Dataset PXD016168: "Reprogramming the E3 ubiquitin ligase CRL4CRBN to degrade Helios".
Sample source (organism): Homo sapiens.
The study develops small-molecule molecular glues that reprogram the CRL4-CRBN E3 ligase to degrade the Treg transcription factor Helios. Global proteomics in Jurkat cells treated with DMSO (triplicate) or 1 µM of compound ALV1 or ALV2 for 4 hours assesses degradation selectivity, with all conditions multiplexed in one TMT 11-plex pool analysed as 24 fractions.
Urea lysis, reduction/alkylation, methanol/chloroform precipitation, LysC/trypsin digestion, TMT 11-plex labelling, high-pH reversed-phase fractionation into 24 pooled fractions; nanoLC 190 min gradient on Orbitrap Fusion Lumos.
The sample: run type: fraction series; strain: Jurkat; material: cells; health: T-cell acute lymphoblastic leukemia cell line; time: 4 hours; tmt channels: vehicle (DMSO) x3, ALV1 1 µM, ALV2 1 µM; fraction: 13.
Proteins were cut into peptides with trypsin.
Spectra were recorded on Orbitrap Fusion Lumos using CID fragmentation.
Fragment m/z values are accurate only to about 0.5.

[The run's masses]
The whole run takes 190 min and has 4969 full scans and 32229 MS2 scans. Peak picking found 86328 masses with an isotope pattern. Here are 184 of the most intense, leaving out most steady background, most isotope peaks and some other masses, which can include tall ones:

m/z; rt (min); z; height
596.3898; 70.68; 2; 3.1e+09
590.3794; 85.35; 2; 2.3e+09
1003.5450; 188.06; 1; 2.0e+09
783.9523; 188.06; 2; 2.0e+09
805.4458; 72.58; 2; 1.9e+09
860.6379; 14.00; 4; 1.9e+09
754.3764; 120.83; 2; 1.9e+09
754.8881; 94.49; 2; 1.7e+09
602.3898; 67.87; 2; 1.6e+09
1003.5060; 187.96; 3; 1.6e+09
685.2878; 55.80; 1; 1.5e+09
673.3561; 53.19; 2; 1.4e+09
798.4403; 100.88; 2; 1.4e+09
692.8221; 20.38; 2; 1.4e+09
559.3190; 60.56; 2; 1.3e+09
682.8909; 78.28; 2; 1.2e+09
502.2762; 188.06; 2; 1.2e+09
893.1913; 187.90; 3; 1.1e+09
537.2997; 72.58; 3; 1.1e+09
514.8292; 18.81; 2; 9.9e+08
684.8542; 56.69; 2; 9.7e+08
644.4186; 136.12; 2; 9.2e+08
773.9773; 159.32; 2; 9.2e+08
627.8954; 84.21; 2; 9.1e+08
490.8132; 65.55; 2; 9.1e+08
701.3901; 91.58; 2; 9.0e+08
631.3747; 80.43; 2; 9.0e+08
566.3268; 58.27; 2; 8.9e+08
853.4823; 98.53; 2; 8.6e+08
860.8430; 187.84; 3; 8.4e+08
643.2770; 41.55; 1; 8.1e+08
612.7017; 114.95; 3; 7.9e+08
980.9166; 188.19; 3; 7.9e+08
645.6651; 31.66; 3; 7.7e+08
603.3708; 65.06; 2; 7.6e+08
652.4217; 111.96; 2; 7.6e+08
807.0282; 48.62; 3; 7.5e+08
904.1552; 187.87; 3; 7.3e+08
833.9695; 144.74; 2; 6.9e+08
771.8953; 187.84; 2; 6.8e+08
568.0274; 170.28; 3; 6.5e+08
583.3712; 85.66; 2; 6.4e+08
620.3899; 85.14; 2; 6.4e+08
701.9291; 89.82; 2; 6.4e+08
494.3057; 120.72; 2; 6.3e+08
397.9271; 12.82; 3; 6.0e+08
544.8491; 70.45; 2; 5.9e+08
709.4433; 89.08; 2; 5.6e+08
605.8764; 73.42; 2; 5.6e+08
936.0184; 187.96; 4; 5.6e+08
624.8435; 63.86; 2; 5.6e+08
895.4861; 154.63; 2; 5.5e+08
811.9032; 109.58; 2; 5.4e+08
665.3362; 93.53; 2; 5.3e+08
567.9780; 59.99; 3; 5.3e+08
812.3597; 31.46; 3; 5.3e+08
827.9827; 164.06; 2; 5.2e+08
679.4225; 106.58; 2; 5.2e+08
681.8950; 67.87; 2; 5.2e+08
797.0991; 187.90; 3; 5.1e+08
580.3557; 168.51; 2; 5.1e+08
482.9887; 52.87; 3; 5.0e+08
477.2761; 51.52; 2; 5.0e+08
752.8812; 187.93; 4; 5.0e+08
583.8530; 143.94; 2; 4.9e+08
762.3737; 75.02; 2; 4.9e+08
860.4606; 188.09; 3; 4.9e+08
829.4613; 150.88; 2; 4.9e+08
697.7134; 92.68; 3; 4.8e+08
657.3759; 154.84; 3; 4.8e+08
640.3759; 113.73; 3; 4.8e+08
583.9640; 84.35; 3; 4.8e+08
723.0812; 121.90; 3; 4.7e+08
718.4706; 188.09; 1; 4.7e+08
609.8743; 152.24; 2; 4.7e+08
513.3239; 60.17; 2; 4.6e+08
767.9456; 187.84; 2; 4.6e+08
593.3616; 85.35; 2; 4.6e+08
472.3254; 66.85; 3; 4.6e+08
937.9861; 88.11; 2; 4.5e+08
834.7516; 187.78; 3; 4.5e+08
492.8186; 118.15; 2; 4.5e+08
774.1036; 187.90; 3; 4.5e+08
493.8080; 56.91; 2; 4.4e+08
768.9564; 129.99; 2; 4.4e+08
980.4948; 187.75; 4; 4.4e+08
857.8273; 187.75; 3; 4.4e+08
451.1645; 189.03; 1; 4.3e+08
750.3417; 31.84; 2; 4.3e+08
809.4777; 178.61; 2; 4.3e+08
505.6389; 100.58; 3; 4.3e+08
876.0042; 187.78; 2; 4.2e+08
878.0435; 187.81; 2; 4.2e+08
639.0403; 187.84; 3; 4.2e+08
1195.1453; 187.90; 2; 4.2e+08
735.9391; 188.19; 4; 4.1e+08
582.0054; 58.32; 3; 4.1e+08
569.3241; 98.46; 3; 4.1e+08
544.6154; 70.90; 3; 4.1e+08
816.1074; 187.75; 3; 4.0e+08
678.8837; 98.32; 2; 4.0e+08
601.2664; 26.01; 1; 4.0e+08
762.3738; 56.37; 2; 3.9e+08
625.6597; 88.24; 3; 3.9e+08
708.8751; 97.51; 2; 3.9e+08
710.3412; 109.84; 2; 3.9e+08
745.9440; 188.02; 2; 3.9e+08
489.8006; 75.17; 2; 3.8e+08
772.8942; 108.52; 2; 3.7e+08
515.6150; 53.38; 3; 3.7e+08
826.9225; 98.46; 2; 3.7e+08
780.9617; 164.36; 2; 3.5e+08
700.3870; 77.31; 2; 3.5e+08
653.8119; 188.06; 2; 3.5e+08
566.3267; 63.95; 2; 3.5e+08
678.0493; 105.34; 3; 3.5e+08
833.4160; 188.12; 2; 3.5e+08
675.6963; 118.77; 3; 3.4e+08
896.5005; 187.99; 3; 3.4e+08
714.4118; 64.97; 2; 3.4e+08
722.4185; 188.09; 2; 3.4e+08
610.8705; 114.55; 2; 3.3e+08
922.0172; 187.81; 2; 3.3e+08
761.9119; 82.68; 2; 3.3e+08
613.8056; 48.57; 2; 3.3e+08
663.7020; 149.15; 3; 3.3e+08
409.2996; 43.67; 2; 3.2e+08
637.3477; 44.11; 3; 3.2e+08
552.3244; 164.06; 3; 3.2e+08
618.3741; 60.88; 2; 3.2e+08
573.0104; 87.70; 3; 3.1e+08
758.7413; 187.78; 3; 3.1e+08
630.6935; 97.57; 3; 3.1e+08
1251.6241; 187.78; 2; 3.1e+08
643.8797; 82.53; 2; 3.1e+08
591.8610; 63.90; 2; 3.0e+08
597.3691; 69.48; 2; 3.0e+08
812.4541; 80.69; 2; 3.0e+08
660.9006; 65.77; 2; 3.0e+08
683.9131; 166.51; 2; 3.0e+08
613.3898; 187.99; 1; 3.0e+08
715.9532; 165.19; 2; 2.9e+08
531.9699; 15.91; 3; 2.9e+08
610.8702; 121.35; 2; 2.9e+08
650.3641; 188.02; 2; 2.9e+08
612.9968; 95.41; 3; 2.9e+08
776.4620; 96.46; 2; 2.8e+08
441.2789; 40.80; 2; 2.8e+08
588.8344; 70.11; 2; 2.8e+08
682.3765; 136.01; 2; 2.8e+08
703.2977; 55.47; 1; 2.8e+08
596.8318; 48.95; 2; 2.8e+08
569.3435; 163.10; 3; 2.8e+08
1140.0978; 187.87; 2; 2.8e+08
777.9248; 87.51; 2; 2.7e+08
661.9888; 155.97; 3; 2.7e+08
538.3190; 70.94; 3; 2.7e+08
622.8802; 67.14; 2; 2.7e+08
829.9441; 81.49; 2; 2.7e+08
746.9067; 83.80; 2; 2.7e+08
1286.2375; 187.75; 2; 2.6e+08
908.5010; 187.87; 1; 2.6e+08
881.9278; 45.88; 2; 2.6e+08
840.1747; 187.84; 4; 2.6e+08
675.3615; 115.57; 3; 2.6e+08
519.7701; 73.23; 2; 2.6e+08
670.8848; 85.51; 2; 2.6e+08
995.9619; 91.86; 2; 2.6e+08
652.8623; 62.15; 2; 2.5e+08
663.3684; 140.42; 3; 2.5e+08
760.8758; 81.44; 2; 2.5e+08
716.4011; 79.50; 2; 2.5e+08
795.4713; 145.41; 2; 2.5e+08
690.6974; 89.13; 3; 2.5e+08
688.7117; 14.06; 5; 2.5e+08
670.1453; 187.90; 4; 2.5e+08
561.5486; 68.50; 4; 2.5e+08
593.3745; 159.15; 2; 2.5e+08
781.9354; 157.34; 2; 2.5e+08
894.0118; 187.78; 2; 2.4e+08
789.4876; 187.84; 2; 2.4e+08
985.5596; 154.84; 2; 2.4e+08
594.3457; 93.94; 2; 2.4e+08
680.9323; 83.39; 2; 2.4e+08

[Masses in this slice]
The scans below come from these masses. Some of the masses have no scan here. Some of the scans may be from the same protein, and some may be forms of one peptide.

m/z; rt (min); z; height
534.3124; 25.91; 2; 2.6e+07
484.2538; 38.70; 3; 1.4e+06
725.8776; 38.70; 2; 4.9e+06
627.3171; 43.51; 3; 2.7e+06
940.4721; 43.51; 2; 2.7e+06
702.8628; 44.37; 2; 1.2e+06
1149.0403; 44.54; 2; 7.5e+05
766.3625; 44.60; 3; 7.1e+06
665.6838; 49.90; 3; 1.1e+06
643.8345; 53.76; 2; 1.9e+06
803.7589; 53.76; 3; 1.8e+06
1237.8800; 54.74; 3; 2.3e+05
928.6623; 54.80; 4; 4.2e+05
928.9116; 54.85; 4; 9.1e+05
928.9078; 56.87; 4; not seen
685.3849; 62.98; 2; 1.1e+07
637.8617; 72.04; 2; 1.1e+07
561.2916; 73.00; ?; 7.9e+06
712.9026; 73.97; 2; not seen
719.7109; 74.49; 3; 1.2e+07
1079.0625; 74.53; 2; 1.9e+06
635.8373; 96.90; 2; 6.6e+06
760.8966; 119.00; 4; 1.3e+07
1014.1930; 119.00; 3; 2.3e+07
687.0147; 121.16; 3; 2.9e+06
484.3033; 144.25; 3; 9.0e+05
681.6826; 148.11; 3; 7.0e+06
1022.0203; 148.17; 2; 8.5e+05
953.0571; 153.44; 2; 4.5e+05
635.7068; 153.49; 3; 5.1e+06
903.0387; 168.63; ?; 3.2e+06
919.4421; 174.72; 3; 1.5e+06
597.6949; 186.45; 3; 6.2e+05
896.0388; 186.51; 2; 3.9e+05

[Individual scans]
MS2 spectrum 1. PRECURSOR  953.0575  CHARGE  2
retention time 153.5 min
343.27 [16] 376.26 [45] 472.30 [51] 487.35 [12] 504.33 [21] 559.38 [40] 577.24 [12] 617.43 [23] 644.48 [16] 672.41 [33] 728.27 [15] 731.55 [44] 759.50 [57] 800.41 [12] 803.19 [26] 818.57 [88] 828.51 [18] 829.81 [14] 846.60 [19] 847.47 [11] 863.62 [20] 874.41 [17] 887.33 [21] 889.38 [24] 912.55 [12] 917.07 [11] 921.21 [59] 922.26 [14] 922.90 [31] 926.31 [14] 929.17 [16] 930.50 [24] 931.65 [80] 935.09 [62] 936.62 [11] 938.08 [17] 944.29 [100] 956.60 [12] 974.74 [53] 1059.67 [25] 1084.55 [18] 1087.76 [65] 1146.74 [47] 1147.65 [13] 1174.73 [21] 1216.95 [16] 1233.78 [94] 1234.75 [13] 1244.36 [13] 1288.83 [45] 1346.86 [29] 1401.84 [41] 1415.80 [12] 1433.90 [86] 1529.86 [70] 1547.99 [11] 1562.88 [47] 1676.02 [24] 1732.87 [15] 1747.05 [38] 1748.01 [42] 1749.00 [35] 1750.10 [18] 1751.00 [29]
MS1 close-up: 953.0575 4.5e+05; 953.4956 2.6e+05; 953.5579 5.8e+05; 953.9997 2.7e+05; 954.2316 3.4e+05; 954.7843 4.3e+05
Proposed sequence: [+229.1629]-IESLSSQLSNLQK[+229.1629]
Reliability: confident, 99%
Matched peaks: b_1 (343.27), y_1 (376.26), b_2 (472.30), y_2-NH3 (487.35), y_2 (504.33), b_3 (559.38), y_3 (617.43), a_4 (644.48), b_4 (672.41), y_4 (731.55), b_5 (759.50), y_5 (818.57), b_6-H2O (828.51), b_6 (846.60), b_6 13C (847.47), y_6 (931.65), p-H2O++ (944.29), b_7-H2O (956.60), b_7 (974.74), y_7 (1059.67), b_8 (1087.76), y_8 (1146.74), y_8 13C (1147.65), b_9 (1174.73), y_9 (1233.78), y_9 13C (1234.75), b_10 (1288.83), y_10 (1346.86), b_11 (1401.84), y_11-H2O (1415.80), y_11 (1433.90), b_12 (1529.86), y_12 (1562.88)

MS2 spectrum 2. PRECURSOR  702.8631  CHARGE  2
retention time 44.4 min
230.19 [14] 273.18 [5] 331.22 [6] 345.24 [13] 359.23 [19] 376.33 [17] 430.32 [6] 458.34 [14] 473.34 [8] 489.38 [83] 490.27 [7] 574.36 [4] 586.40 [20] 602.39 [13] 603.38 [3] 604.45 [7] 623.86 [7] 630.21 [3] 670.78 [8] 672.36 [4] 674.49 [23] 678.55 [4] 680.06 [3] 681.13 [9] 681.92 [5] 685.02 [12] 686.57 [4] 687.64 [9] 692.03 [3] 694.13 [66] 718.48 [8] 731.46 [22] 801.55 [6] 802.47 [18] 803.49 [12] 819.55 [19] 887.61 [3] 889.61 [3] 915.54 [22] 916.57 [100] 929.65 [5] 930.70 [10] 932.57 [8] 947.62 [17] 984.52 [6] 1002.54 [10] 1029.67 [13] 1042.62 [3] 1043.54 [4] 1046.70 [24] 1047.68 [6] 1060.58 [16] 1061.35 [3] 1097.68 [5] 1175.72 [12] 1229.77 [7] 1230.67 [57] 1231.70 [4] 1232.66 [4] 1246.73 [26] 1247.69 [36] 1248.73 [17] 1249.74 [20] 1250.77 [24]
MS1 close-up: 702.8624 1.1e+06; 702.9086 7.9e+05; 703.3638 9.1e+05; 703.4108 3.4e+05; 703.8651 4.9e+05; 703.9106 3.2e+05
Proposed sequence: [+229.1629]-DQEEALSLDR
Reliability: confident, 99%
Matched peaks: y_2-NH3 (273.18), b_1 (345.24), b_2 (473.34), a_3 (574.36), y_5-NH3 (586.40), b_3 (602.39), y_6 (674.49), p-H2O++ (694.13), b_4 (731.46), b_5 (802.47), y_7 (803.49), a_6 (887.61), b_6 (915.54), y_8 (932.57), b_7-H2O (984.52), b_7 (1002.54), y_9-H2O (1042.62), y_9-NH3 (1043.54), y_9 (1060.58), b_8-H2O (1097.68), b_9 (1230.67), b_9 13C (1231.70)

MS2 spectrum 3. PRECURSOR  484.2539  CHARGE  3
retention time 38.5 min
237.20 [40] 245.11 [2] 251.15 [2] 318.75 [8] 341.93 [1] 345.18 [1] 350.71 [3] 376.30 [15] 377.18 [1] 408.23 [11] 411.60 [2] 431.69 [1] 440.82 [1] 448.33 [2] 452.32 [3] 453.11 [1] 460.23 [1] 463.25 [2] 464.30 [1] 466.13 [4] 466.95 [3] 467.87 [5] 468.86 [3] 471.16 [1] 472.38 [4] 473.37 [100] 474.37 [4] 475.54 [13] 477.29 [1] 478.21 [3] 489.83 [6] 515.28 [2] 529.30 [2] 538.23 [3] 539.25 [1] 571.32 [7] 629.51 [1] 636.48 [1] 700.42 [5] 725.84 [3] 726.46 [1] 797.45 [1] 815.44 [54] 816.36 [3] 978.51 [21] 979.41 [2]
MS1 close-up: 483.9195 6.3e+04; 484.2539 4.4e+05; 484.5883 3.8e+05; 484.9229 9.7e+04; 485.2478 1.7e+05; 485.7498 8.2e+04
Proposed sequence: [+229.1629]-DPEEDYPK[+229.1629]
Reliability: confident, 99%
Matched peaks: y_2++ (237.20), y_3++ (318.75), b_4++ (350.71), y_1 (376.30), y_1 13C (377.18), b_5++ (408.23), y_2 (473.37), y_2 13C (474.37), b_6++ (489.83), b_7++ (538.23), b_3 (571.32), b_4 (700.42), b_5 (815.44), b_5 13C (816.36), b_6 (978.51), b_6 13C (979.41)

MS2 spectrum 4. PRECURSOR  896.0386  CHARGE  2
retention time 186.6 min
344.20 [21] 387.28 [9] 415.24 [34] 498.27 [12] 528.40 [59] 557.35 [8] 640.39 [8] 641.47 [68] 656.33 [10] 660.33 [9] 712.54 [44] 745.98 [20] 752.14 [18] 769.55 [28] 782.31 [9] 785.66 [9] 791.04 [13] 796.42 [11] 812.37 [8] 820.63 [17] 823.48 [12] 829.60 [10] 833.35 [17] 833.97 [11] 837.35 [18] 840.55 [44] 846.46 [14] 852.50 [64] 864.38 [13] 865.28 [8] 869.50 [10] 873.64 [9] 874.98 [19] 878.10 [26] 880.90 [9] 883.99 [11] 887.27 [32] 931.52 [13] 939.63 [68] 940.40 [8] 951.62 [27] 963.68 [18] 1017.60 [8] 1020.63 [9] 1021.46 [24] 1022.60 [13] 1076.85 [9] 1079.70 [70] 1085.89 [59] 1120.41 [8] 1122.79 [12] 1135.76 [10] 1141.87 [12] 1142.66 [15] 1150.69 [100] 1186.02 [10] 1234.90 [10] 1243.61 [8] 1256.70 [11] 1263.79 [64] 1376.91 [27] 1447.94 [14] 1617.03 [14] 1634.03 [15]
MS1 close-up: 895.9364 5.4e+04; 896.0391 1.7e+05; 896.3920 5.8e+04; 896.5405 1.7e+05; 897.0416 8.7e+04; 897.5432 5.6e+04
Proposed sequence: [+229.1629]-NALLAGAVPVVLGPDR
Reliability: confident, 99%
Matched peaks: b_1 (344.20), y_3 or a_2 (387.28), b_2 (415.24), b_3 (528.40), y_5 (557.35), b_4 (641.47), y_6 (656.33), b_5 (712.54), b_6 (769.55), a_7 (812.37), b_7-NH3 (823.48), b_7 (840.55), y_8 (852.50), p-H2O++ (887.27), b_8 (939.63), y_9 (951.62), y_10 (1022.60), y_11 (1079.70), b_10 (1135.76), y_12 (1150.69), b_11 (1234.90), y_13 (1263.79), y_14 (1376.91), y_15 (1447.94), b_15 (1617.03)

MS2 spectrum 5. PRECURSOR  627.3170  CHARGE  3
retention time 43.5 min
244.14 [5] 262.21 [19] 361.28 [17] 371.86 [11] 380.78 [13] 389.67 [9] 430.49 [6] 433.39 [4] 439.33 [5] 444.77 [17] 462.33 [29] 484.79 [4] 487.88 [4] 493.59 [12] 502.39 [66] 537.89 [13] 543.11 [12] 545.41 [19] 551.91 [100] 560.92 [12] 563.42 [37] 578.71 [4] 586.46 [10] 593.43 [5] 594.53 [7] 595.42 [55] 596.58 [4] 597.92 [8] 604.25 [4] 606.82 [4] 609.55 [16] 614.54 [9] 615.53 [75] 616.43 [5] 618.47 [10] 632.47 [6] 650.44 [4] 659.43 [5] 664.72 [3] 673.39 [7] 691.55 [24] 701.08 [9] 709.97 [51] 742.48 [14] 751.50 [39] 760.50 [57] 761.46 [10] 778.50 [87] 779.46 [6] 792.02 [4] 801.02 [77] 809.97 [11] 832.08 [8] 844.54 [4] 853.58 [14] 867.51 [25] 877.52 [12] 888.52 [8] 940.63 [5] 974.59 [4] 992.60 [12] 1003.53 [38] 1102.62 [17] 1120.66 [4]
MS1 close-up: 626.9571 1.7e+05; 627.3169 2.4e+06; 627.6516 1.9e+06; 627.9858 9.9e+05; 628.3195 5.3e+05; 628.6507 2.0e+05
Proposed sequence: [+229.1629]-WESQQDVSQTTVSR
Reliability: confident, 99%
Matched peaks: y_2-H2O (244.14), y_2 (262.21), y_3 (361.28), y_7-H2O++ or b_4++ (380.78), y_7++ (389.67), y_8-H2O++ (430.49), y_8++ (439.33), b_5++ (444.77), y_4 (462.33), y_9-H2O++ (487.88), b_6++ (502.39), b_7-H2O++ (543.11), b_2 (545.41), b_7++ (551.91), y_10++ (560.92), y_5 (563.42), b_8-H2O++ (586.46), b_8++ (595.42), b_3 (632.47), b_9-H2O++ (650.44), y_6-H2O (673.39), y_6 (691.55), b_10-H2O++ (701.08), b_10++ (709.97), b_4-H2O (742.48), b_11-H2O++ (751.50), b_4 or b_11++ (760.50), y_7 (778.50), y_7 13C (779.46), b_12-H2O++ (801.02), b_12++ (809.97), b_13-H2O++ (844.54), b_13++ (853.58), y_8 (877.52), b_5 (888.52), y_9-H2O (974.59), y_9 (992.60), b_6 (1003.53), b_7 (1102.62), y_10 (1120.66)

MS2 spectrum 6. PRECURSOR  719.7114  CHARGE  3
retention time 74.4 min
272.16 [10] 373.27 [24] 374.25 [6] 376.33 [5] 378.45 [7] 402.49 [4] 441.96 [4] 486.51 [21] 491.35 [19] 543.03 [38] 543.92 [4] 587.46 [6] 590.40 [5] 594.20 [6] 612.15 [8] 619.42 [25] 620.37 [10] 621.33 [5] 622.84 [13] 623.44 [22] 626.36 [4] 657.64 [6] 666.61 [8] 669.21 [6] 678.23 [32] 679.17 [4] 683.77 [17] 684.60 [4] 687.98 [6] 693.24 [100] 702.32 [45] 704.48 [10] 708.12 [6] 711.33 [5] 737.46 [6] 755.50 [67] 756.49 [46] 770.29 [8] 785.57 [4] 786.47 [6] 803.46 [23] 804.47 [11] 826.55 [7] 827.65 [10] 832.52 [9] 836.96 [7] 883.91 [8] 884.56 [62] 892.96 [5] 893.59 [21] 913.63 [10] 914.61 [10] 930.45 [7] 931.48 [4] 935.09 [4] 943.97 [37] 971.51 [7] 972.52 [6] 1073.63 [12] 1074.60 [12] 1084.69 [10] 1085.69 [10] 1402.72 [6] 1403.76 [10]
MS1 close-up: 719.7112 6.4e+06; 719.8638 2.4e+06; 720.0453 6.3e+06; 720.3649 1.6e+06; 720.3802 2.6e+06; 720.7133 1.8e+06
Proposed sequence: [+229.1629]-SSSQPSPAIC[+57.0215]SAPATLTPR
Reliability: confident, 99%
Matched peaks: y_2 (272.16), y_3 (373.27), y_3 13C (374.25), a_2 (376.33), y_7++ (378.45), y_4 or b_8++ (486.51), b_3 (491.35), b_9++ (543.03), y_5 (587.46), b_4 (619.42), b_4 13C (620.37), b_10++ (622.84), b_11++ (666.61), y_13++ (678.23), b_12-H2O++ (693.24), b_12++ (702.32), y_7-H2O (737.46), y_7 (755.50), b_6-H2O (785.57), b_6 (803.46), b_6 13C (804.47), y_8 (826.55), b_15-H2O++ (827.65), b_16++ (892.96), y_9 (913.63), b_17++ (943.97), b_8 (971.51), b_8 13C (972.52), y_10 (1073.63), b_9 (1084.69), b_12 (1402.72)

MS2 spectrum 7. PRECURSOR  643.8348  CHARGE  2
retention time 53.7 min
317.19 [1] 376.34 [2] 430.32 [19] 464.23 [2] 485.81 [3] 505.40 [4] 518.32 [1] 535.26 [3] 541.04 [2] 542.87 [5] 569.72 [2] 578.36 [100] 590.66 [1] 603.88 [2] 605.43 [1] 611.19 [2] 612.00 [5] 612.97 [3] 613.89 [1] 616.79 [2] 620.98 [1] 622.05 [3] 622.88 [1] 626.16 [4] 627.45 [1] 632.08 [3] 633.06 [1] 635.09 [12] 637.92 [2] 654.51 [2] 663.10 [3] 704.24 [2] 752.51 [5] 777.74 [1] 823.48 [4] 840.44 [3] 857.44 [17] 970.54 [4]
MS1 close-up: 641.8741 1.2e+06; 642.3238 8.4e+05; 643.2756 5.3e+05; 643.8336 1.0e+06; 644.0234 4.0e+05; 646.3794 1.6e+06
Proposed sequence: [+229.1629]-AEPPQAM[+15.9949]NAL
Reliability: confident, 99%
Matched peaks: y_3 (317.19), b_2 (430.32), y_4 (464.23), y_5 (535.26), p-H2O++ (635.09), b_5 (752.51), b_6 (823.48), y_8-NH3 (840.44), y_8 (857.44), b_7 (970.54)

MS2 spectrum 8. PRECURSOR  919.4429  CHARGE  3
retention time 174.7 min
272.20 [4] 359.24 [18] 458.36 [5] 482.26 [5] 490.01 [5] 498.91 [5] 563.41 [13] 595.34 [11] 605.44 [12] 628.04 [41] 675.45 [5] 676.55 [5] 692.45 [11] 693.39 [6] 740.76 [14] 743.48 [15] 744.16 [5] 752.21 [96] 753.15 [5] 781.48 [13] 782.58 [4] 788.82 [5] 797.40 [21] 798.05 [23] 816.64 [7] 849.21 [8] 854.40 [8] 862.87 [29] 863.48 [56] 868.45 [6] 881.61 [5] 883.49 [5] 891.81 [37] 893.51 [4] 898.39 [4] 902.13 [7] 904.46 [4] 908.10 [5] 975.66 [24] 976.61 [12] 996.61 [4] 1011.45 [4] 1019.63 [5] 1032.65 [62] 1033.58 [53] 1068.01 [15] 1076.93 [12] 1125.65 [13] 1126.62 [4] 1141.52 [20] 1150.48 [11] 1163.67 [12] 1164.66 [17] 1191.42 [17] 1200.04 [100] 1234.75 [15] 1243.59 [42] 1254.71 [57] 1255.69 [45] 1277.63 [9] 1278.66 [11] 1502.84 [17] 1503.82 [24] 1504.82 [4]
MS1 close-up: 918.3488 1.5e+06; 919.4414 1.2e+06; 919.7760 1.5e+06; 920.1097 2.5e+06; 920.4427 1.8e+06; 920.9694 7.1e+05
Proposed sequence: [+229.1629]-DHIWSQEEPQNMGPWSFVSPR
Reliability: confident, 99%
Matched peaks: y_2 (272.20), y_3 (359.24), y_4 (458.36), b_2 (482.26), b_6++ (498.91), b_7++ (563.41), b_3 (595.34), y_5 (605.44), b_8++ (628.04), y_6-NH3 (675.45), b_9++ (676.55), y_6 (692.45), y_6 13C (693.39), b_10++ (740.76), y_13++ (752.21), b_4 (781.48), b_4 13C (782.58), b_11++ (797.40), y_14++ (816.64), b_12++ (862.87), b_5 (868.45), b_13++ (891.81), y_8 (975.66), y_8 13C (976.61), b_6 (996.61), y_9 (1032.65), b_16++ (1076.93), b_7 (1125.65), b_7 13C (1126.62), b_17++ (1150.48), y_10 (1163.67), b_18++ (1200.04), b_8 (1254.71), b_8 13C (1255.69), y_11 (1277.63), y_13 (1502.84)

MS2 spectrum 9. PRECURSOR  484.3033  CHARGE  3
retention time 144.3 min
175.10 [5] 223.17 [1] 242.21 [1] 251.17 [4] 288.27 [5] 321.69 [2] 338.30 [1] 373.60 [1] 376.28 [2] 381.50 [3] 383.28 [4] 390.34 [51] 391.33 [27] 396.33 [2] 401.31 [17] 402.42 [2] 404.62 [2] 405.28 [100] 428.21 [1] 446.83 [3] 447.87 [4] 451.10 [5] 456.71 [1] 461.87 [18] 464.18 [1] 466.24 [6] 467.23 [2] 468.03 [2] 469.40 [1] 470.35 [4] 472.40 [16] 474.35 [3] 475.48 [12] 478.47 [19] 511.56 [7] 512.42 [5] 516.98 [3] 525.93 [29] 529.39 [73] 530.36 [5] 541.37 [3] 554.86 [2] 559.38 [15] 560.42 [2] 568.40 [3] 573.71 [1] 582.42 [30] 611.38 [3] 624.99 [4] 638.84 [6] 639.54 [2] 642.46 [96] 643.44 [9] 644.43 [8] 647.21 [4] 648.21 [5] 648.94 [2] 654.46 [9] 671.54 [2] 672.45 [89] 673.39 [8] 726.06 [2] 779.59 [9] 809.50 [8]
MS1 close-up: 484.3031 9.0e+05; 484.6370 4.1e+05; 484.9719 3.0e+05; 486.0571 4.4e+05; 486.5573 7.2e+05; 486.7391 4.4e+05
Proposed sequence: [+229.1629]-LESLHLQLIR
Reliability: confident, 99%
Matched peaks: y_1 (175.10), y_2 (288.27), y_3-H2O (383.28), y_6++ (390.34), y_3 (401.31), y_3 13C (402.42), b_5++ (405.28), y_7++ (446.83), b_6++ (461.87), b_2 (472.40), p-H2O+++ (478.47), b_7++ (525.93), y_4 (529.39), y_4 13C (530.36), b_3-H2O (541.37), b_3 (559.38), b_3 13C (560.42), b_8++ (582.42), b_9++ (638.84), y_5 (642.46), y_5 13C (643.44), b_4-H2O (654.46), b_4 (672.45), b_4 13C (673.39), y_6 (779.59), b_5 (809.50)

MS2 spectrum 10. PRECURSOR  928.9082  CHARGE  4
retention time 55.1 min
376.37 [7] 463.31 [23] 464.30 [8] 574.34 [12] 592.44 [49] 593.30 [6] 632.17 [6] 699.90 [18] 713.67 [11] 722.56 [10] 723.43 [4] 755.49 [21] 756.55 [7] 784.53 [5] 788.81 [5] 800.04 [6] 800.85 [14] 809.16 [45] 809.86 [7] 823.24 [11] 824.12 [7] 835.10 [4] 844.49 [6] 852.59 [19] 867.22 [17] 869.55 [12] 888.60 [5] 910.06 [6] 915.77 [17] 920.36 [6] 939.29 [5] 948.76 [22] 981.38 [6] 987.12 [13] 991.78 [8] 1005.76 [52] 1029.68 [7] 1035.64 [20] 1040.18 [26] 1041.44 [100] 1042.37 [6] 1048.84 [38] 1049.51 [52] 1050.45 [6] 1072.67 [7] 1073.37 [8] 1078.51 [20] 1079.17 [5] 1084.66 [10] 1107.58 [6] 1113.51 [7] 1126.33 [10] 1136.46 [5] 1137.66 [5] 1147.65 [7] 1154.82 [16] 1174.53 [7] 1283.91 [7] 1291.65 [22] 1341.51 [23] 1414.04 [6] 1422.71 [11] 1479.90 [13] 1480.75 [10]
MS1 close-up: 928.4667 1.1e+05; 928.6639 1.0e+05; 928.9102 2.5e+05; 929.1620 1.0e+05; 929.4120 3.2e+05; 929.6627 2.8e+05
Proposed sequence: [+229.1629]-GYNHGQGSYSYSN[+0.9840]SYNSPGGGGGSDYNYESK[+229.1629]
Reliability: tentative, 45%
Alternatives: [+229.1629]-GYN[+0.9840]HGQGSYSYSNSYNSPGGGGGSDYNYESK[+229.1629] (doubtful, 30%); [+229.1629]-GYNHGQ[+0.9840]GSYSYSNSYNSPGGGGGSDYNYESK[+229.1629] (doubtful, 10%); [+229.1629]-GYNHGQGSYSYSNSYN[+0.9840]SPGGGGGSDYNYESK[+229.1629] (doubtful, 5%)
Matched peaks for the leading candidate: y_1 (376.37), y_2 (463.31), y_2 13C (464.30), y_7++ or y_3-H2O (574.34), y_3 (592.44), y_3 13C (593.30), b_11++ (722.56), y_4 (755.49), y_4 13C (756.55), y_14++ (809.16), y_15++ (852.59), b_14++ (867.22), y_5 (869.55), b_15++ (948.76), b_16++ (1005.76), b_17-H2O++ (1040.18), b_17++ (1048.84), b_19++ (1126.33), y_7 (1147.65), b_20++ (1154.82), y_9 (1291.65), b_26++ (1422.71), b_27++ (1479.90)

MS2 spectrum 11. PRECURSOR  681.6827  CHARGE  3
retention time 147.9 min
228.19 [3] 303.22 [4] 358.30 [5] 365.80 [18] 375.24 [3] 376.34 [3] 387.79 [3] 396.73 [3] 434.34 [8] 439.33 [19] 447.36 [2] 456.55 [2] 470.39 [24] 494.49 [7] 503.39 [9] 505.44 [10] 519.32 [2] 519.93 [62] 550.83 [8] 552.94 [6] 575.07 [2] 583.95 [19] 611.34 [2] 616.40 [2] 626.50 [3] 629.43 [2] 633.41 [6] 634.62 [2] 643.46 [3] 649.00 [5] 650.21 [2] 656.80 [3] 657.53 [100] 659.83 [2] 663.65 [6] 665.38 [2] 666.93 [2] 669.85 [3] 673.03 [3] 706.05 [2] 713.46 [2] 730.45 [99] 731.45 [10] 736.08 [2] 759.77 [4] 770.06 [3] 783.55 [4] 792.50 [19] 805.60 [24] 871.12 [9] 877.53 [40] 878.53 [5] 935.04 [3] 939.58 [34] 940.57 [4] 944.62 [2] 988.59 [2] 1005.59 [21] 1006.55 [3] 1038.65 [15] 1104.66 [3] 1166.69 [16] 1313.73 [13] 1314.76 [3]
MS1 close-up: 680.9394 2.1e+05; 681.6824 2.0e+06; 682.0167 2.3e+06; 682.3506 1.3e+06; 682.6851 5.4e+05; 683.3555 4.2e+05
Proposed sequence: [+229.1629]-QPSSYFVQFPQAMQR
Reliability: confident, 99%
Matched peaks: y_2 (303.22), b_1 (358.30), y_6++ (365.80), y_3 (434.34), y_7++ (439.33), b_6++ (470.39), y_8++ (503.39), y_4 (505.44), b_7++ (519.93), y_9++ (552.94), b_8++ (583.95), b_4-H2O (611.34), y_5-NH3 (616.40), y_10++ (626.50), b_4 (629.43), y_5 (633.41), b_9++ (657.53), b_10++ (706.05), y_6 (730.45), y_6 13C (731.45), b_11++ (770.06), b_5 (792.50), b_12++ (805.60), b_13++ (871.12), y_7 (877.53), y_7 13C (878.53), b_14++ (935.04), b_6 (939.58), b_6 13C (940.57), y_8-NH3 (988.59), y_8 (1005.59), y_8 13C (1006.55), b_7 (1038.65), y_9 (1104.66), b_8 (1166.69), b_9 (1313.73), b_9 13C (1314.76)

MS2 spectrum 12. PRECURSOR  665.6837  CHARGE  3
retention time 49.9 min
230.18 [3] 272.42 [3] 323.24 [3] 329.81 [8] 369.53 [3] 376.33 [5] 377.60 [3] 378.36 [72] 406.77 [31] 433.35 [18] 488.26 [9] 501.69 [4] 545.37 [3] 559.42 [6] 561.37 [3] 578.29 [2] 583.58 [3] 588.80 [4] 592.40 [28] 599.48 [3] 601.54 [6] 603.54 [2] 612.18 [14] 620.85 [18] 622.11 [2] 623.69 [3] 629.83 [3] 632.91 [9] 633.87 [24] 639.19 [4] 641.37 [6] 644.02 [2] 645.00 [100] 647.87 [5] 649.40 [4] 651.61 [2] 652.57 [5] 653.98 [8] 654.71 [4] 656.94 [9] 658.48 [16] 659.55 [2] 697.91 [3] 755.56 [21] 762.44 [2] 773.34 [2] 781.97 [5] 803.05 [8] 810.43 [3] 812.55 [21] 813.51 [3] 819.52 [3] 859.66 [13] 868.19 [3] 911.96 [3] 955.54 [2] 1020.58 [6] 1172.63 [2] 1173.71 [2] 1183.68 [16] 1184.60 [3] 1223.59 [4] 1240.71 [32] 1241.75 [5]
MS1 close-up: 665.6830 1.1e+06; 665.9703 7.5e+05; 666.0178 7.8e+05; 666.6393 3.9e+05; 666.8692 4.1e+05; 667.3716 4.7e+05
Proposed sequence: [+229.1629]-NQSPYSNYGPPQGK[+229.1629]
Reliability: confident, 99%
Matched peaks: y_4++ (329.81), y_1 (376.33), y_5++ (378.36), y_6++ (406.77), y_2 (433.35), y_7++ (488.26), y_8++ (545.37), b_3 (559.42), y_3 (561.37), y_9++ (588.80), b_8++ (592.40), b_9-H2O++ (612.18), b_9++ (620.85), y_4 (658.48), y_4 13C (659.55), y_5 (755.56), y_12++ (762.44), b_12++ (781.97), b_13++ (810.43), y_6 (812.55), y_6 13C (813.51), b_5 (819.52), b_7 (1020.58), b_8 (1183.68), b_8 13C (1184.60), b_9 (1240.71), b_9 13C (1241.75)

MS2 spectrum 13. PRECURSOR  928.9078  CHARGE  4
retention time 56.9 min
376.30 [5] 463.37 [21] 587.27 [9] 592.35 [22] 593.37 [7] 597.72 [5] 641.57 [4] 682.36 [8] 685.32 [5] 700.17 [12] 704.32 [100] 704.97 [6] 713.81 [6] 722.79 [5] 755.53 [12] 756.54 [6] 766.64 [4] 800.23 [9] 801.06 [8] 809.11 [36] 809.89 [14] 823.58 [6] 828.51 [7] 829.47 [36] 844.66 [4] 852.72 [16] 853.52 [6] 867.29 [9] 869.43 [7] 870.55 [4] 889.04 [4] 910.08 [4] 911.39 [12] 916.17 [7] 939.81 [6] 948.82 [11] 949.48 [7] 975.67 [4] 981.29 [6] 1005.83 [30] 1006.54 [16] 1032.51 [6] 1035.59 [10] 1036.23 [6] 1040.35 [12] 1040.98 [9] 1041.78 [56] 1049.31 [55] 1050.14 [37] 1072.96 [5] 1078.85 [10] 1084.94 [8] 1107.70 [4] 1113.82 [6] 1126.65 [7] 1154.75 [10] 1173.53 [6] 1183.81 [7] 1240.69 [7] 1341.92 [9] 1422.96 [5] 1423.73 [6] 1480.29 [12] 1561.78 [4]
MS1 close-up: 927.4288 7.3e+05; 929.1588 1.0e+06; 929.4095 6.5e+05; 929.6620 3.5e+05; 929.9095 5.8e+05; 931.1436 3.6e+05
Proposed sequence: [+229.1629]-GYN[+0.9840]HGQGSYSYSNSYNSPGGGGGSDYNYESK[+229.1629]
Reliability: tentative, 60%
Alternatives: [+229.1629]-GYNHGQ[+0.9840]GSYSYSNSYNSPGGGGGSDYNYESK[+229.1629] (doubtful, 20%); [+229.1629]-GYNHGQGSYSYSN[+0.9840]SYNSPGGGGGSDYNYESK[+229.1629] (doubtful, 5%)
Matched peaks for the leading candidate: y_1 (376.30), y_2 (463.37), y_3 (592.35), y_3 13C (593.37), b_10++ (641.57), b_4-NH3 (685.32), y_4 (755.53), y_4 13C (756.54), b_12++ (766.64), y_14++ (809.11), b_13++ (823.58), y_15++ (852.72), b_14++ (867.29), b_15++ (948.82), b_16++ (1005.83), y_6 (1032.51), b_17-H2O++ or b_17-NH3++ (1040.35), b_17++ (1049.31), b_20++ (1154.75), y_23++ (1341.92), b_26++ (1422.96)

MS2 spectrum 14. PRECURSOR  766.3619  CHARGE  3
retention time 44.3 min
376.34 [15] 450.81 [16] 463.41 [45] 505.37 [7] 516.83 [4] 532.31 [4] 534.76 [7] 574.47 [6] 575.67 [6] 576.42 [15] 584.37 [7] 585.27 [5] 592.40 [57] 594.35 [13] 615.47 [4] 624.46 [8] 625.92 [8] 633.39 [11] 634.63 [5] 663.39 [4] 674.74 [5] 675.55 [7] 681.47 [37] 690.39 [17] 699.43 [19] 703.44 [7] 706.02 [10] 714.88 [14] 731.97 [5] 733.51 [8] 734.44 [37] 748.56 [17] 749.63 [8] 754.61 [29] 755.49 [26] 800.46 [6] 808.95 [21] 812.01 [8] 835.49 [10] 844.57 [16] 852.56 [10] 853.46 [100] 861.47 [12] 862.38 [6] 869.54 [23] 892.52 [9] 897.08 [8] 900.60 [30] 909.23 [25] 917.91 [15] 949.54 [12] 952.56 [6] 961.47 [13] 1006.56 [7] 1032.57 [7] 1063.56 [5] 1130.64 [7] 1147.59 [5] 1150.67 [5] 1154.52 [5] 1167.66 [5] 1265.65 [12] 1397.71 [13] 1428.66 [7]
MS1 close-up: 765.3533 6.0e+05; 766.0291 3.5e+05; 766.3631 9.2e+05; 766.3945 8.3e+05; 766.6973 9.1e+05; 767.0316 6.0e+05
Proposed sequence: [+229.1629]-SYNSPGGGGGSDYNYESK[+229.1629]
Reliability: confident, 99%
Matched peaks: y_1 (376.34), y_2 (463.41), y_6++ (516.83), b_10++ (532.31), y_3 (592.40), b_3 (594.35), b_12-H2O++ (624.46), b_12++ (633.39), b_4-H2O (663.39), y_10++ (674.74), b_4 (681.47), y_11++ (703.44), b_13-H2O++ (706.02), b_13++ (714.88), y_12++ (731.97), y_4 (755.49), y_14++ (808.95), b_6 (835.49), b_15-H2O++ (844.57), y_15++ or y_5-NH3 (852.56), b_15++ (853.46), y_5 (869.54), b_7 (892.52), y_16-H2O++ (900.60), b_16-H2O++ or y_16++ (909.23), b_16++ (917.91), b_8 (949.54), b_17-H2O++ (952.56), b_17++ (961.47), b_9 (1006.56), y_6 (1032.57), b_10 (1063.56), y_7-NH3 (1130.64), y_7 (1147.59), b_11 (1150.67), b_12 (1265.65), b_13 (1428.66)

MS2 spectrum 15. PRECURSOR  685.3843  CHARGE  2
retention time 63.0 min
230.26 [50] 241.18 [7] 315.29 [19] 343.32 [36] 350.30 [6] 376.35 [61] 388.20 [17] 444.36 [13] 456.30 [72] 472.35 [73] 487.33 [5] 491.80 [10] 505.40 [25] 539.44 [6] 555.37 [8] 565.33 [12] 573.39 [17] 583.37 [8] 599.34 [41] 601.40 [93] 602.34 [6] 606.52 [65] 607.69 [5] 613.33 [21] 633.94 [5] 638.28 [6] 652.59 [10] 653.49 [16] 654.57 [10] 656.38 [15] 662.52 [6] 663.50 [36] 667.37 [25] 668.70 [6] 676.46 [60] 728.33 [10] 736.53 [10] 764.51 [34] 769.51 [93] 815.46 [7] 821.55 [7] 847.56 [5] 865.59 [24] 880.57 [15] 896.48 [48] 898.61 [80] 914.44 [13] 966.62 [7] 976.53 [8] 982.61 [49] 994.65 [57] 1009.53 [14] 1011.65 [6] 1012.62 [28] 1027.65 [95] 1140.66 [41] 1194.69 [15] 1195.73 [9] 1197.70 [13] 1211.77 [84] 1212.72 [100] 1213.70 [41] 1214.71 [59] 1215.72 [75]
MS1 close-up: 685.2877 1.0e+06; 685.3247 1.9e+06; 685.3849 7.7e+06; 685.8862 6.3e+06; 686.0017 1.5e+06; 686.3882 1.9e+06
Proposed sequence: [+229.1629]-LEEYTEK[+229.1629]
Reliability: confident, 99%
Matched peaks: a_1 (315.29), b_1 (343.32), y_1 (376.35), a_2 (444.36), b_2 (472.35), y_2-H2O (487.33), y_2 (505.40), a_3 (573.39), b_3-H2O (583.37), b_3 (601.40), b_3 13C (602.34), y_3 (606.52), y_3 13C (607.69), p-H2O++ (676.46), a_4 (736.53), b_4 (764.51), y_4 (769.51), b_5-H2O (847.56), b_5 (865.59), y_5-H2O (880.57), y_5 (898.61), a_6 (966.62), b_6-H2O (976.53), b_6 (994.65), y_6-H2O (1009.53), y_6 (1027.65)

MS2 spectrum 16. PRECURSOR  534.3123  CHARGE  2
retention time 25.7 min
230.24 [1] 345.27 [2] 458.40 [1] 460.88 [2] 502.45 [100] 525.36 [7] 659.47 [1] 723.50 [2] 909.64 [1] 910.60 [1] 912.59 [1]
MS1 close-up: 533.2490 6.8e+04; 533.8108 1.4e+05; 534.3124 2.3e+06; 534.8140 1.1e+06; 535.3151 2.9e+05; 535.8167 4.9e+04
Proposed sequence: unknown

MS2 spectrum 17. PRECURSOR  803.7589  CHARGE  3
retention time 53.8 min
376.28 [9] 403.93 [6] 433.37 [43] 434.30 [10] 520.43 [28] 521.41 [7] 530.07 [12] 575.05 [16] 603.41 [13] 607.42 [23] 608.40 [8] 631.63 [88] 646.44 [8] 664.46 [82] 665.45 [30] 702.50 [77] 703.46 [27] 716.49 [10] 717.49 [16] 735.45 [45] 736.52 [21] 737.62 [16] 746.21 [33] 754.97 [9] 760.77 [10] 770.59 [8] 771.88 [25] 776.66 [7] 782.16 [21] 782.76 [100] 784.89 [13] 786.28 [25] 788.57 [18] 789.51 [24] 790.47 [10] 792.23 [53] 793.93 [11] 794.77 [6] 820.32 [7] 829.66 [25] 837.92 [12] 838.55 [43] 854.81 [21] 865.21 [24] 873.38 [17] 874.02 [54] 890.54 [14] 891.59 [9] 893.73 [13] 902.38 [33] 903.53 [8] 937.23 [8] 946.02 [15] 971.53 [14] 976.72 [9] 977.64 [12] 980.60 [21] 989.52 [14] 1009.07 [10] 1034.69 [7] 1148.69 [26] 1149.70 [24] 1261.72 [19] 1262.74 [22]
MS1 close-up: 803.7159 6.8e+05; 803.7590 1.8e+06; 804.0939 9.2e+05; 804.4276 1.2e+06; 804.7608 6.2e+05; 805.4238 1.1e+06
Proposed sequence: [+229.1629]-QSSAVSTSGN[+0.9840]LNGGIAAGSSGK[+229.1629]
Reliability: tentative, 60%
Alternatives: [+229.1629]-QSSAVSTSGNLN[+0.9840]GGIAAGSSGK[+229.1629] (doubtful, 20%)
Matched peaks for the leading candidate: y_1 (376.28), y_7++ (403.93), y_2 (433.37), y_2 13C (434.30), y_3 (520.43), y_3 13C (521.41), b_4 (603.41), y_4 (607.42), y_4 13C (608.40), y_5-H2O (646.44), y_5 (664.46), y_5 13C (665.45), b_5 (702.50), b_5 13C (703.46), y_6 (735.45), y_6 13C (736.52), b_14++ (746.21), y_15++ (760.77), y_7-H2O (788.57), b_6 (789.51), b_6 13C (790.47), b_16++ (837.92), y_17++ (854.81), b_7 (890.54), b_7 13C (891.59), b_18++ (902.38), y_9 (976.72), b_8 (977.64), b_9 (1034.69), b_11 (1262.74)

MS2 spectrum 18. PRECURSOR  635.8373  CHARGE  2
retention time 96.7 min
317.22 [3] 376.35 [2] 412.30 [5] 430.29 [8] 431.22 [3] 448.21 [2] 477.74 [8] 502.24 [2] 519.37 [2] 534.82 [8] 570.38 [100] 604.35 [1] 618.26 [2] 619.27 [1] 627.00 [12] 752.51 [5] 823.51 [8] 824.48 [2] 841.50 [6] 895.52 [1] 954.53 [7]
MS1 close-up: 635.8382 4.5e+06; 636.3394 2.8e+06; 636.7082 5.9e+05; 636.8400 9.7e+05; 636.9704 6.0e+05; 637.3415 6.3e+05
Compared with scan 7, the neutral mass is about 15.99 Da lighter. Recurring here: scan 7's b_5, b_6 and y_3. Shifted by that mass: scan 7's b_7 to 954.53, y_8 to 841.50.
Proposed sequence: [+229.1629]-AEPPQAMNAL
Reliability: fairly confident, 90%
Matched peaks: y_3 (317.22), b_2-H2O (412.30), p-H2O++ (627.00), b_5 (752.51), b_6 (823.51), y_8 (841.50), b_7 (954.53)

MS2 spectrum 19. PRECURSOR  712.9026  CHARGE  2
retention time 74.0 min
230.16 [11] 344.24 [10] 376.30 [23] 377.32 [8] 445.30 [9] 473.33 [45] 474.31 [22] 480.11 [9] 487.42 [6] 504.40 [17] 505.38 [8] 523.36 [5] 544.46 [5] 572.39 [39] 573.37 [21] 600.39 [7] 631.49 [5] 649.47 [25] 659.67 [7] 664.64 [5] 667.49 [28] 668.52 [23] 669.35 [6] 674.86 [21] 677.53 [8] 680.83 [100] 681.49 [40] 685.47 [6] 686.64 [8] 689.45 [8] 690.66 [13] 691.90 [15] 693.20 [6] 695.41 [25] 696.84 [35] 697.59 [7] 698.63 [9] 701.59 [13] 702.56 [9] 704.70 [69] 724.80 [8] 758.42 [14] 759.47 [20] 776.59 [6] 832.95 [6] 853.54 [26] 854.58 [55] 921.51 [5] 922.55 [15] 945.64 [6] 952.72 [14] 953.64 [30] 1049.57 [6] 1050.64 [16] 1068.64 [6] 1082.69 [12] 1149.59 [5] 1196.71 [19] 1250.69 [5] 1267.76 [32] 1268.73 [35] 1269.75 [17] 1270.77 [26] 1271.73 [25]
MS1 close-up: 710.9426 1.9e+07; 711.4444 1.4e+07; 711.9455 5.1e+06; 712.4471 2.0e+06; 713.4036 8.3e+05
Proposed sequence: [+229.1629]-NEVWYQK[+229.1629]
Reliability: fairly confident, 90%
Matched peaks: b_1 (344.24), y_1 (376.30), y_1 13C (377.32), a_2 (445.30), b_2 (473.33), y_2-NH3 (487.42), y_2 (504.40), a_3 (544.46), b_3 (572.39), y_3-H2O (649.47), y_3 (667.49), b_4 (758.42), y_4 (853.54), b_5 (921.51), y_5 (952.72), b_6 (1049.57)

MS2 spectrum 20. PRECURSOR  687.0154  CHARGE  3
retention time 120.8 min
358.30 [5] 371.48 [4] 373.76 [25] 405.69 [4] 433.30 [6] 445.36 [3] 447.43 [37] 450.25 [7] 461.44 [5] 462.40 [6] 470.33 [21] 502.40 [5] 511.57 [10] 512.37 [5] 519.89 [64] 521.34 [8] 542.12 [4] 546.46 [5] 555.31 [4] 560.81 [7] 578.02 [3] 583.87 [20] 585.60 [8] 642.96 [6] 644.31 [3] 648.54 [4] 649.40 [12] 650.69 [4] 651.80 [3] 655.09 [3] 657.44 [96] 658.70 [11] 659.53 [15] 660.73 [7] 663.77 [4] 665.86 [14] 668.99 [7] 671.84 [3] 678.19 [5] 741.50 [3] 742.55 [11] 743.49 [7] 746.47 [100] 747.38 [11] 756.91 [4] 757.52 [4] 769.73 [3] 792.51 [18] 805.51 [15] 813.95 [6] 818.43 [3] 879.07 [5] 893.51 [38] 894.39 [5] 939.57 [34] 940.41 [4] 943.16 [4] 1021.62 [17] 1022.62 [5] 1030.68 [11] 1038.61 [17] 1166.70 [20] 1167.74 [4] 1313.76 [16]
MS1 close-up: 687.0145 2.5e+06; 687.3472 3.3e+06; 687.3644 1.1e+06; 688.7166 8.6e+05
Relative to scan 11, this peptide measures about 16.00 Da heavier. The peaks in common include scan 11's b_6++, b_7, b_7++, b_8, b_8++, b_9, b_9++ and b_12++. Shifted by that mass, divided by the ion's charge: that scan's b_13++ to 879.07, b_14++ to 943.16, y_3 to 450.25, y_4 to 521.34, y_5 to 649.40.
Proposed sequence: [+229.1629]-QPSSYFVQFPQAM[+15.9949]QR
Reliability: confident, 99%
Matched peaks: b_1 (358.30), y_6++ (373.76), y_3-NH3 (433.30), y_7++ (447.43), y_3 (450.25), b_6++ (470.33), y_8++ (511.57), b_7++ (519.89), y_4 (521.34), y_9++ (560.81), b_8++ (583.87), y_5 (649.40), b_9++ (657.44), y_6 (746.47), y_6 13C (747.38), b_5 (792.51), b_12++ (805.51), b_13++ (879.07), y_7 (893.51), y_7 13C (894.39), b_6 (939.57), b_6 13C (940.41), b_14++ (943.16), y_8 (1021.62), y_8 13C (1022.62), b_7 (1038.61), b_8 (1166.70), b_8 13C (1167.74), b_9 (1313.76)

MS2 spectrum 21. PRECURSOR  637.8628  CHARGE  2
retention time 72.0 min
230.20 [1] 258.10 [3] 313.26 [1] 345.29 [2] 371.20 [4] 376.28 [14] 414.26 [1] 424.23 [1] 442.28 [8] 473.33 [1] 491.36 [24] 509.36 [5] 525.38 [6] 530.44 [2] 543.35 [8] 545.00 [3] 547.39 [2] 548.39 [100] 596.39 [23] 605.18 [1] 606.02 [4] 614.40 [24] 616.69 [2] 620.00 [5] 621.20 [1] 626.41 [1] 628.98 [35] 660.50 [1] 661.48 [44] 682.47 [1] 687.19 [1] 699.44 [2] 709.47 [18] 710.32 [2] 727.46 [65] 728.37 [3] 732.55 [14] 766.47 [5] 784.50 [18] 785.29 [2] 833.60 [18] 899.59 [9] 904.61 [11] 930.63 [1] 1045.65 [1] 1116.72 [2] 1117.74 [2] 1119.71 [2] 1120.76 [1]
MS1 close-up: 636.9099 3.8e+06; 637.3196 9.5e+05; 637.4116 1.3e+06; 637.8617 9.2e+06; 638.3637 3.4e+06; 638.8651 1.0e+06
Proposed sequence: DAALATALGDK[+229.1629]
Reliability: confident, 99%
Matched peaks: b_3 (258.10), b_4 (371.20), y_1 (376.28), b_5 (442.28), y_2 (491.36), y_8++ (509.36), b_6-H2O (525.38), y_3-H2O (530.44), b_6 (543.35), y_9++ (545.00), y_3 (548.39), b_7-H2O (596.39), b_7 (614.40), p-H2O++ (628.98), y_4 (661.48), a_8 (699.44), b_8-H2O (709.47), b_8-H2O 13C (710.32), b_8 (727.46), b_8 13C (728.37), y_5 (732.55), b_9-H2O (766.47), b_9 (784.50), y_6 (833.60), b_10 (899.59), y_7 (904.61)

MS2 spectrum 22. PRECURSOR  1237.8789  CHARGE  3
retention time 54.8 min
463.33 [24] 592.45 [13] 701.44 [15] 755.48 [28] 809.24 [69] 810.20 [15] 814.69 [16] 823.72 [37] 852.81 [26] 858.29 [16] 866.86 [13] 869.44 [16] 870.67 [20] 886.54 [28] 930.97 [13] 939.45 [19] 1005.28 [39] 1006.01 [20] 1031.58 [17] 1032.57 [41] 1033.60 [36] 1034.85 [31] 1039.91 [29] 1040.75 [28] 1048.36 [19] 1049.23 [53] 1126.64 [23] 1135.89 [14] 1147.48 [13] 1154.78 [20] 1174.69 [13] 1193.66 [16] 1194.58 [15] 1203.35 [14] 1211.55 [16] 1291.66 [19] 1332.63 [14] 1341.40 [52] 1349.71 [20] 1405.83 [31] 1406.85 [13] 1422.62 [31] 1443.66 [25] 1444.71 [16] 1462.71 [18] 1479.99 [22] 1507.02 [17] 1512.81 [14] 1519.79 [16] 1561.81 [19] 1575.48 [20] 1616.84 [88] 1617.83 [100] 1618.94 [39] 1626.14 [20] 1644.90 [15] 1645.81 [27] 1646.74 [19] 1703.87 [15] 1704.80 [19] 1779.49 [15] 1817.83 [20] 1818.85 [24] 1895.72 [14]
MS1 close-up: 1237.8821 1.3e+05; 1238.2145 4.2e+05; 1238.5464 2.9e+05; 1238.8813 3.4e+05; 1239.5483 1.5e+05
Against scan 14, this peptide measures about 1414.55 Da heavier. Shared peaks include scan 14's y_2, y_3, y_4, y_6, y_7 and y_14++.
Proposed sequence: [+229.1629]-GYNHGQGSYSYSNSYNSPGGGGGSDYNYESK[+229.1629]
Reliability: confident, 99%
Matched peaks: y_2 (463.33), y_3 (592.45), b_4 (701.44), y_4 (755.48), y_14++ (809.24), y_15++ (852.81), y_5 or b_6-NH3 (869.44), b_6 (886.54), b_16++ (1005.28), y_6 (1032.57), y_18++ (1034.85), b_17++ (1048.36), y_7 (1147.48), b_9 (1193.66), b_9 13C (1194.58), y_9 (1291.66), y_23++ (1341.40), y_11 (1405.83), y_11 13C (1406.85), b_11 (1443.66), y_12 (1462.71), b_12-H2O (1512.81), y_13 (1519.79), y_14 (1616.84), y_14 13C (1617.83), b_13 (1644.90), y_15 (1703.87), y_16 (1817.83), y_16 13C (1818.85)

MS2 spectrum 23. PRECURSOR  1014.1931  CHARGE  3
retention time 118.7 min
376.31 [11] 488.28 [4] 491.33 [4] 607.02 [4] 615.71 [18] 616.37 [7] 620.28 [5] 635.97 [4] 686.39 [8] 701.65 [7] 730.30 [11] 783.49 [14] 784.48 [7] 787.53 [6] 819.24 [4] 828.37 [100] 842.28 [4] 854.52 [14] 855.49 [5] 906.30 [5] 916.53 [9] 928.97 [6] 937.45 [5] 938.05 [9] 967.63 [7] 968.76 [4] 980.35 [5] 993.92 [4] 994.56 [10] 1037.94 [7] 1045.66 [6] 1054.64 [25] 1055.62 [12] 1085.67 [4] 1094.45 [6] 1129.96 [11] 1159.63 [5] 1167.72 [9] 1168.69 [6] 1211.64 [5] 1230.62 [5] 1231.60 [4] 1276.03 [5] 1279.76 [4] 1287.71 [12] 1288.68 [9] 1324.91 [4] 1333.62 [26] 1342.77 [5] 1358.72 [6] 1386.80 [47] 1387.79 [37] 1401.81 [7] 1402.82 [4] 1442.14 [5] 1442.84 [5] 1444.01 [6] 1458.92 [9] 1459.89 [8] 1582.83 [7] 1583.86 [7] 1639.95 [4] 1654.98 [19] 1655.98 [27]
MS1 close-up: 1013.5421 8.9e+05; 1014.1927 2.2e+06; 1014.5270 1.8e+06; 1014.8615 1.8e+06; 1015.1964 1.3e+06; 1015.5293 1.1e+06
Proposed sequence: [+229.1629]-QEQATEENAGVPVGPHLSLAYEDK[+229.1629]
Reliability: confident, 99%
Matched peaks: y_1 (376.31), y_2 (491.33), y_3 (620.28), b_4 (686.39), y_10++ (701.65), y_11++ (730.30), y_4 (783.49), y_4 13C (784.48), b_5 (787.53), y_13++ (828.37), y_5 (854.52), y_5 13C (855.49), y_15++ (906.30), b_6 (916.53), b_16++ (937.45), y_6 (967.63), y_6 13C (968.76), b_7 (1045.66), y_7 (1054.64), y_7 13C (1055.62), b_20++ (1129.96), b_8 (1159.63), y_8 (1167.72), y_8 13C (1168.69), b_9 (1230.62), b_9 13C (1231.60), b_10 (1287.71), b_10 13C (1288.68), a_11 (1358.72), b_11 (1386.80), b_11 13C (1387.79), y_10 (1401.81), y_10 13C (1402.82), y_11 (1458.92), y_11 13C (1459.89), b_13 (1582.83), b_13 13C (1583.86), b_14 (1639.95), y_13 (1654.98)

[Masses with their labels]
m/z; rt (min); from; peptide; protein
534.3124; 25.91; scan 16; unlabelled; -
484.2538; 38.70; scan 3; [+229.1629]-DPEEDYPK[+229.1629]; ASH2L
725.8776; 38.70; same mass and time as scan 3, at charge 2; [+229.1629]-DPEEDYPK[+229.1629]; ASH2L
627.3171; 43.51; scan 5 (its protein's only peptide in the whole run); [+229.1629]-WESQQDVSQTTVSR; KIF13B (rests on one peptide)
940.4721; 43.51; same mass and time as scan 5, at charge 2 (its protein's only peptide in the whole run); [+229.1629]-WESQQDVSQTTVSR; KIF13B (rests on one peptide)
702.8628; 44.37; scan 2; [+229.1629]-DQEEALSLDR; BEND3
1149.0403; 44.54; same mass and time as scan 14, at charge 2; [+229.1629]-SYNSPGGGGGSDYNYESK[+229.1629]; ILF3
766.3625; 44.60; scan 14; [+229.1629]-SYNSPGGGGGSDYNYESK[+229.1629]; ILF3
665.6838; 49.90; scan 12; [+229.1629]-NQSPYSNYGPPQGK[+229.1629]; ILF3
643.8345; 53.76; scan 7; [+229.1629]-AEPPQAM[+15.9949]NAL; ILF3
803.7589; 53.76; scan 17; [+229.1629]-QSSAVSTSGN[+0.9840]LNGGIAAGSSGK[+229.1629] (site uncertain); ASH2L
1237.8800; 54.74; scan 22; [+229.1629]-GYNHGQGSYSYSNSYNSPGGGGGSDYNYESK[+229.1629]; ILF3
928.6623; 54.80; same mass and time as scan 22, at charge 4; [+229.1629]-GYNHGQGSYSYSNSYNSPGGGGGSDYNYESK[+229.1629]; ILF3
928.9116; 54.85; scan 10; [+229.1629]-GYNHGQGSYSYSN[+0.9840]SYNSPGGGGGSDYNYESK[+229.1629] (site uncertain); ILF3
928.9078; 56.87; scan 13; [+229.1629]-GYN[+0.9840]HGQGSYSYSNSYNSPGGGGGSDYNYESK[+229.1629] (site uncertain); ILF3
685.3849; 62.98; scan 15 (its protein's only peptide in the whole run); [+229.1629]-LEEYTEK[+229.1629]; MGME1 (rests on one peptide)
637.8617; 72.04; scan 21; DAALATALGDK[+229.1629]; LMNB1
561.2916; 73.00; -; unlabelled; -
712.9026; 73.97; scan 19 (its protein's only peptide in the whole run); [+229.1629]-NEVWYQK[+229.1629]; PRIMPOL (rests on one peptide)
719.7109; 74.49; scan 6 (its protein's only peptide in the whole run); [+229.1629]-SSSQPSPAIC[+57.0215]SAPATLTPR; ACD (rests on one peptide)
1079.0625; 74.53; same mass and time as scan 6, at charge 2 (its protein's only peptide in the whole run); [+229.1629]-SSSQPSPAIC[+57.0215]SAPATLTPR; ACD (rests on one peptide)
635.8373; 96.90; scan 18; [+229.1629]-AEPPQAMNAL; ILF3
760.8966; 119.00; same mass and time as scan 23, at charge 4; [+229.1629]-QEQATEENAGVPVGPHLSLAYEDK[+229.1629]; SIN3A
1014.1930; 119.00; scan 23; [+229.1629]-QEQATEENAGVPVGPHLSLAYEDK[+229.1629]; SIN3A
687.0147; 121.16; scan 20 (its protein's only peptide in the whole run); [+229.1629]-QPSSYFVQFPQAM[+15.9949]QR; KYAT1 (rests on one peptide)
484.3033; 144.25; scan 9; [+229.1629]-LESLHLQLIR; BEND3
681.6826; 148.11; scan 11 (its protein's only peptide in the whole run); [+229.1629]-QPSSYFVQFPQAMQR; KYAT1 (rests on one peptide)
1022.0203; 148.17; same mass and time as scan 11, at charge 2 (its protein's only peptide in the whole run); [+229.1629]-QPSSYFVQFPQAMQR; KYAT1 (rests on one peptide)
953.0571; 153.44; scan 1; [+229.1629]-IESLSSQLSNLQK[+229.1629]; LMNB1
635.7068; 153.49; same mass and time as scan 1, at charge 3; [+229.1629]-IESLSSQLSNLQK[+229.1629]; LMNB1
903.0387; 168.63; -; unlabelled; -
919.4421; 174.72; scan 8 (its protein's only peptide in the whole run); [+229.1629]-DHIWSQEEPQNMGPWSFVSPR; DHTKD1 (rests on one peptide)
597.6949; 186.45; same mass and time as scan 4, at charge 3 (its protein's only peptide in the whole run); [+229.1629]-NALLAGAVPVVLGPDR; FUT4 (rests on one peptide)
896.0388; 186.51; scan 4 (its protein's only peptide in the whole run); [+229.1629]-NALLAGAVPVVLGPDR; FUT4 (rests on one peptide)

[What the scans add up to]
- Scans 1 and 21: 2 peptides of Lamin-B1 (LMNB1, P20700). These scans cover residues 146-156 and 300-312 of its 586 residues.
- Scans 2 and 9: 2 peptides of BEN domain-containing protein 3 (BEND3, Q5T5X7). These scans cover residues 299-308 and 373-382 of its 828 residues.
- Scans 3 and 17: 2 peptides of Set1/Ash2 histone methyltransferase complex subunit ASH2 (ASH2L, Q9UBL3). These scans cover residues 246-253 and 273-294 of its 628 residues.
- Scans 7, 10, 12, 13, 14, 18 and 22: 4 peptides of Interleukin enhancer-binding factor 3 (ILF3, Q12906). These scans cover residues 397-406, 760-773 and 776-806 of its 894 residues.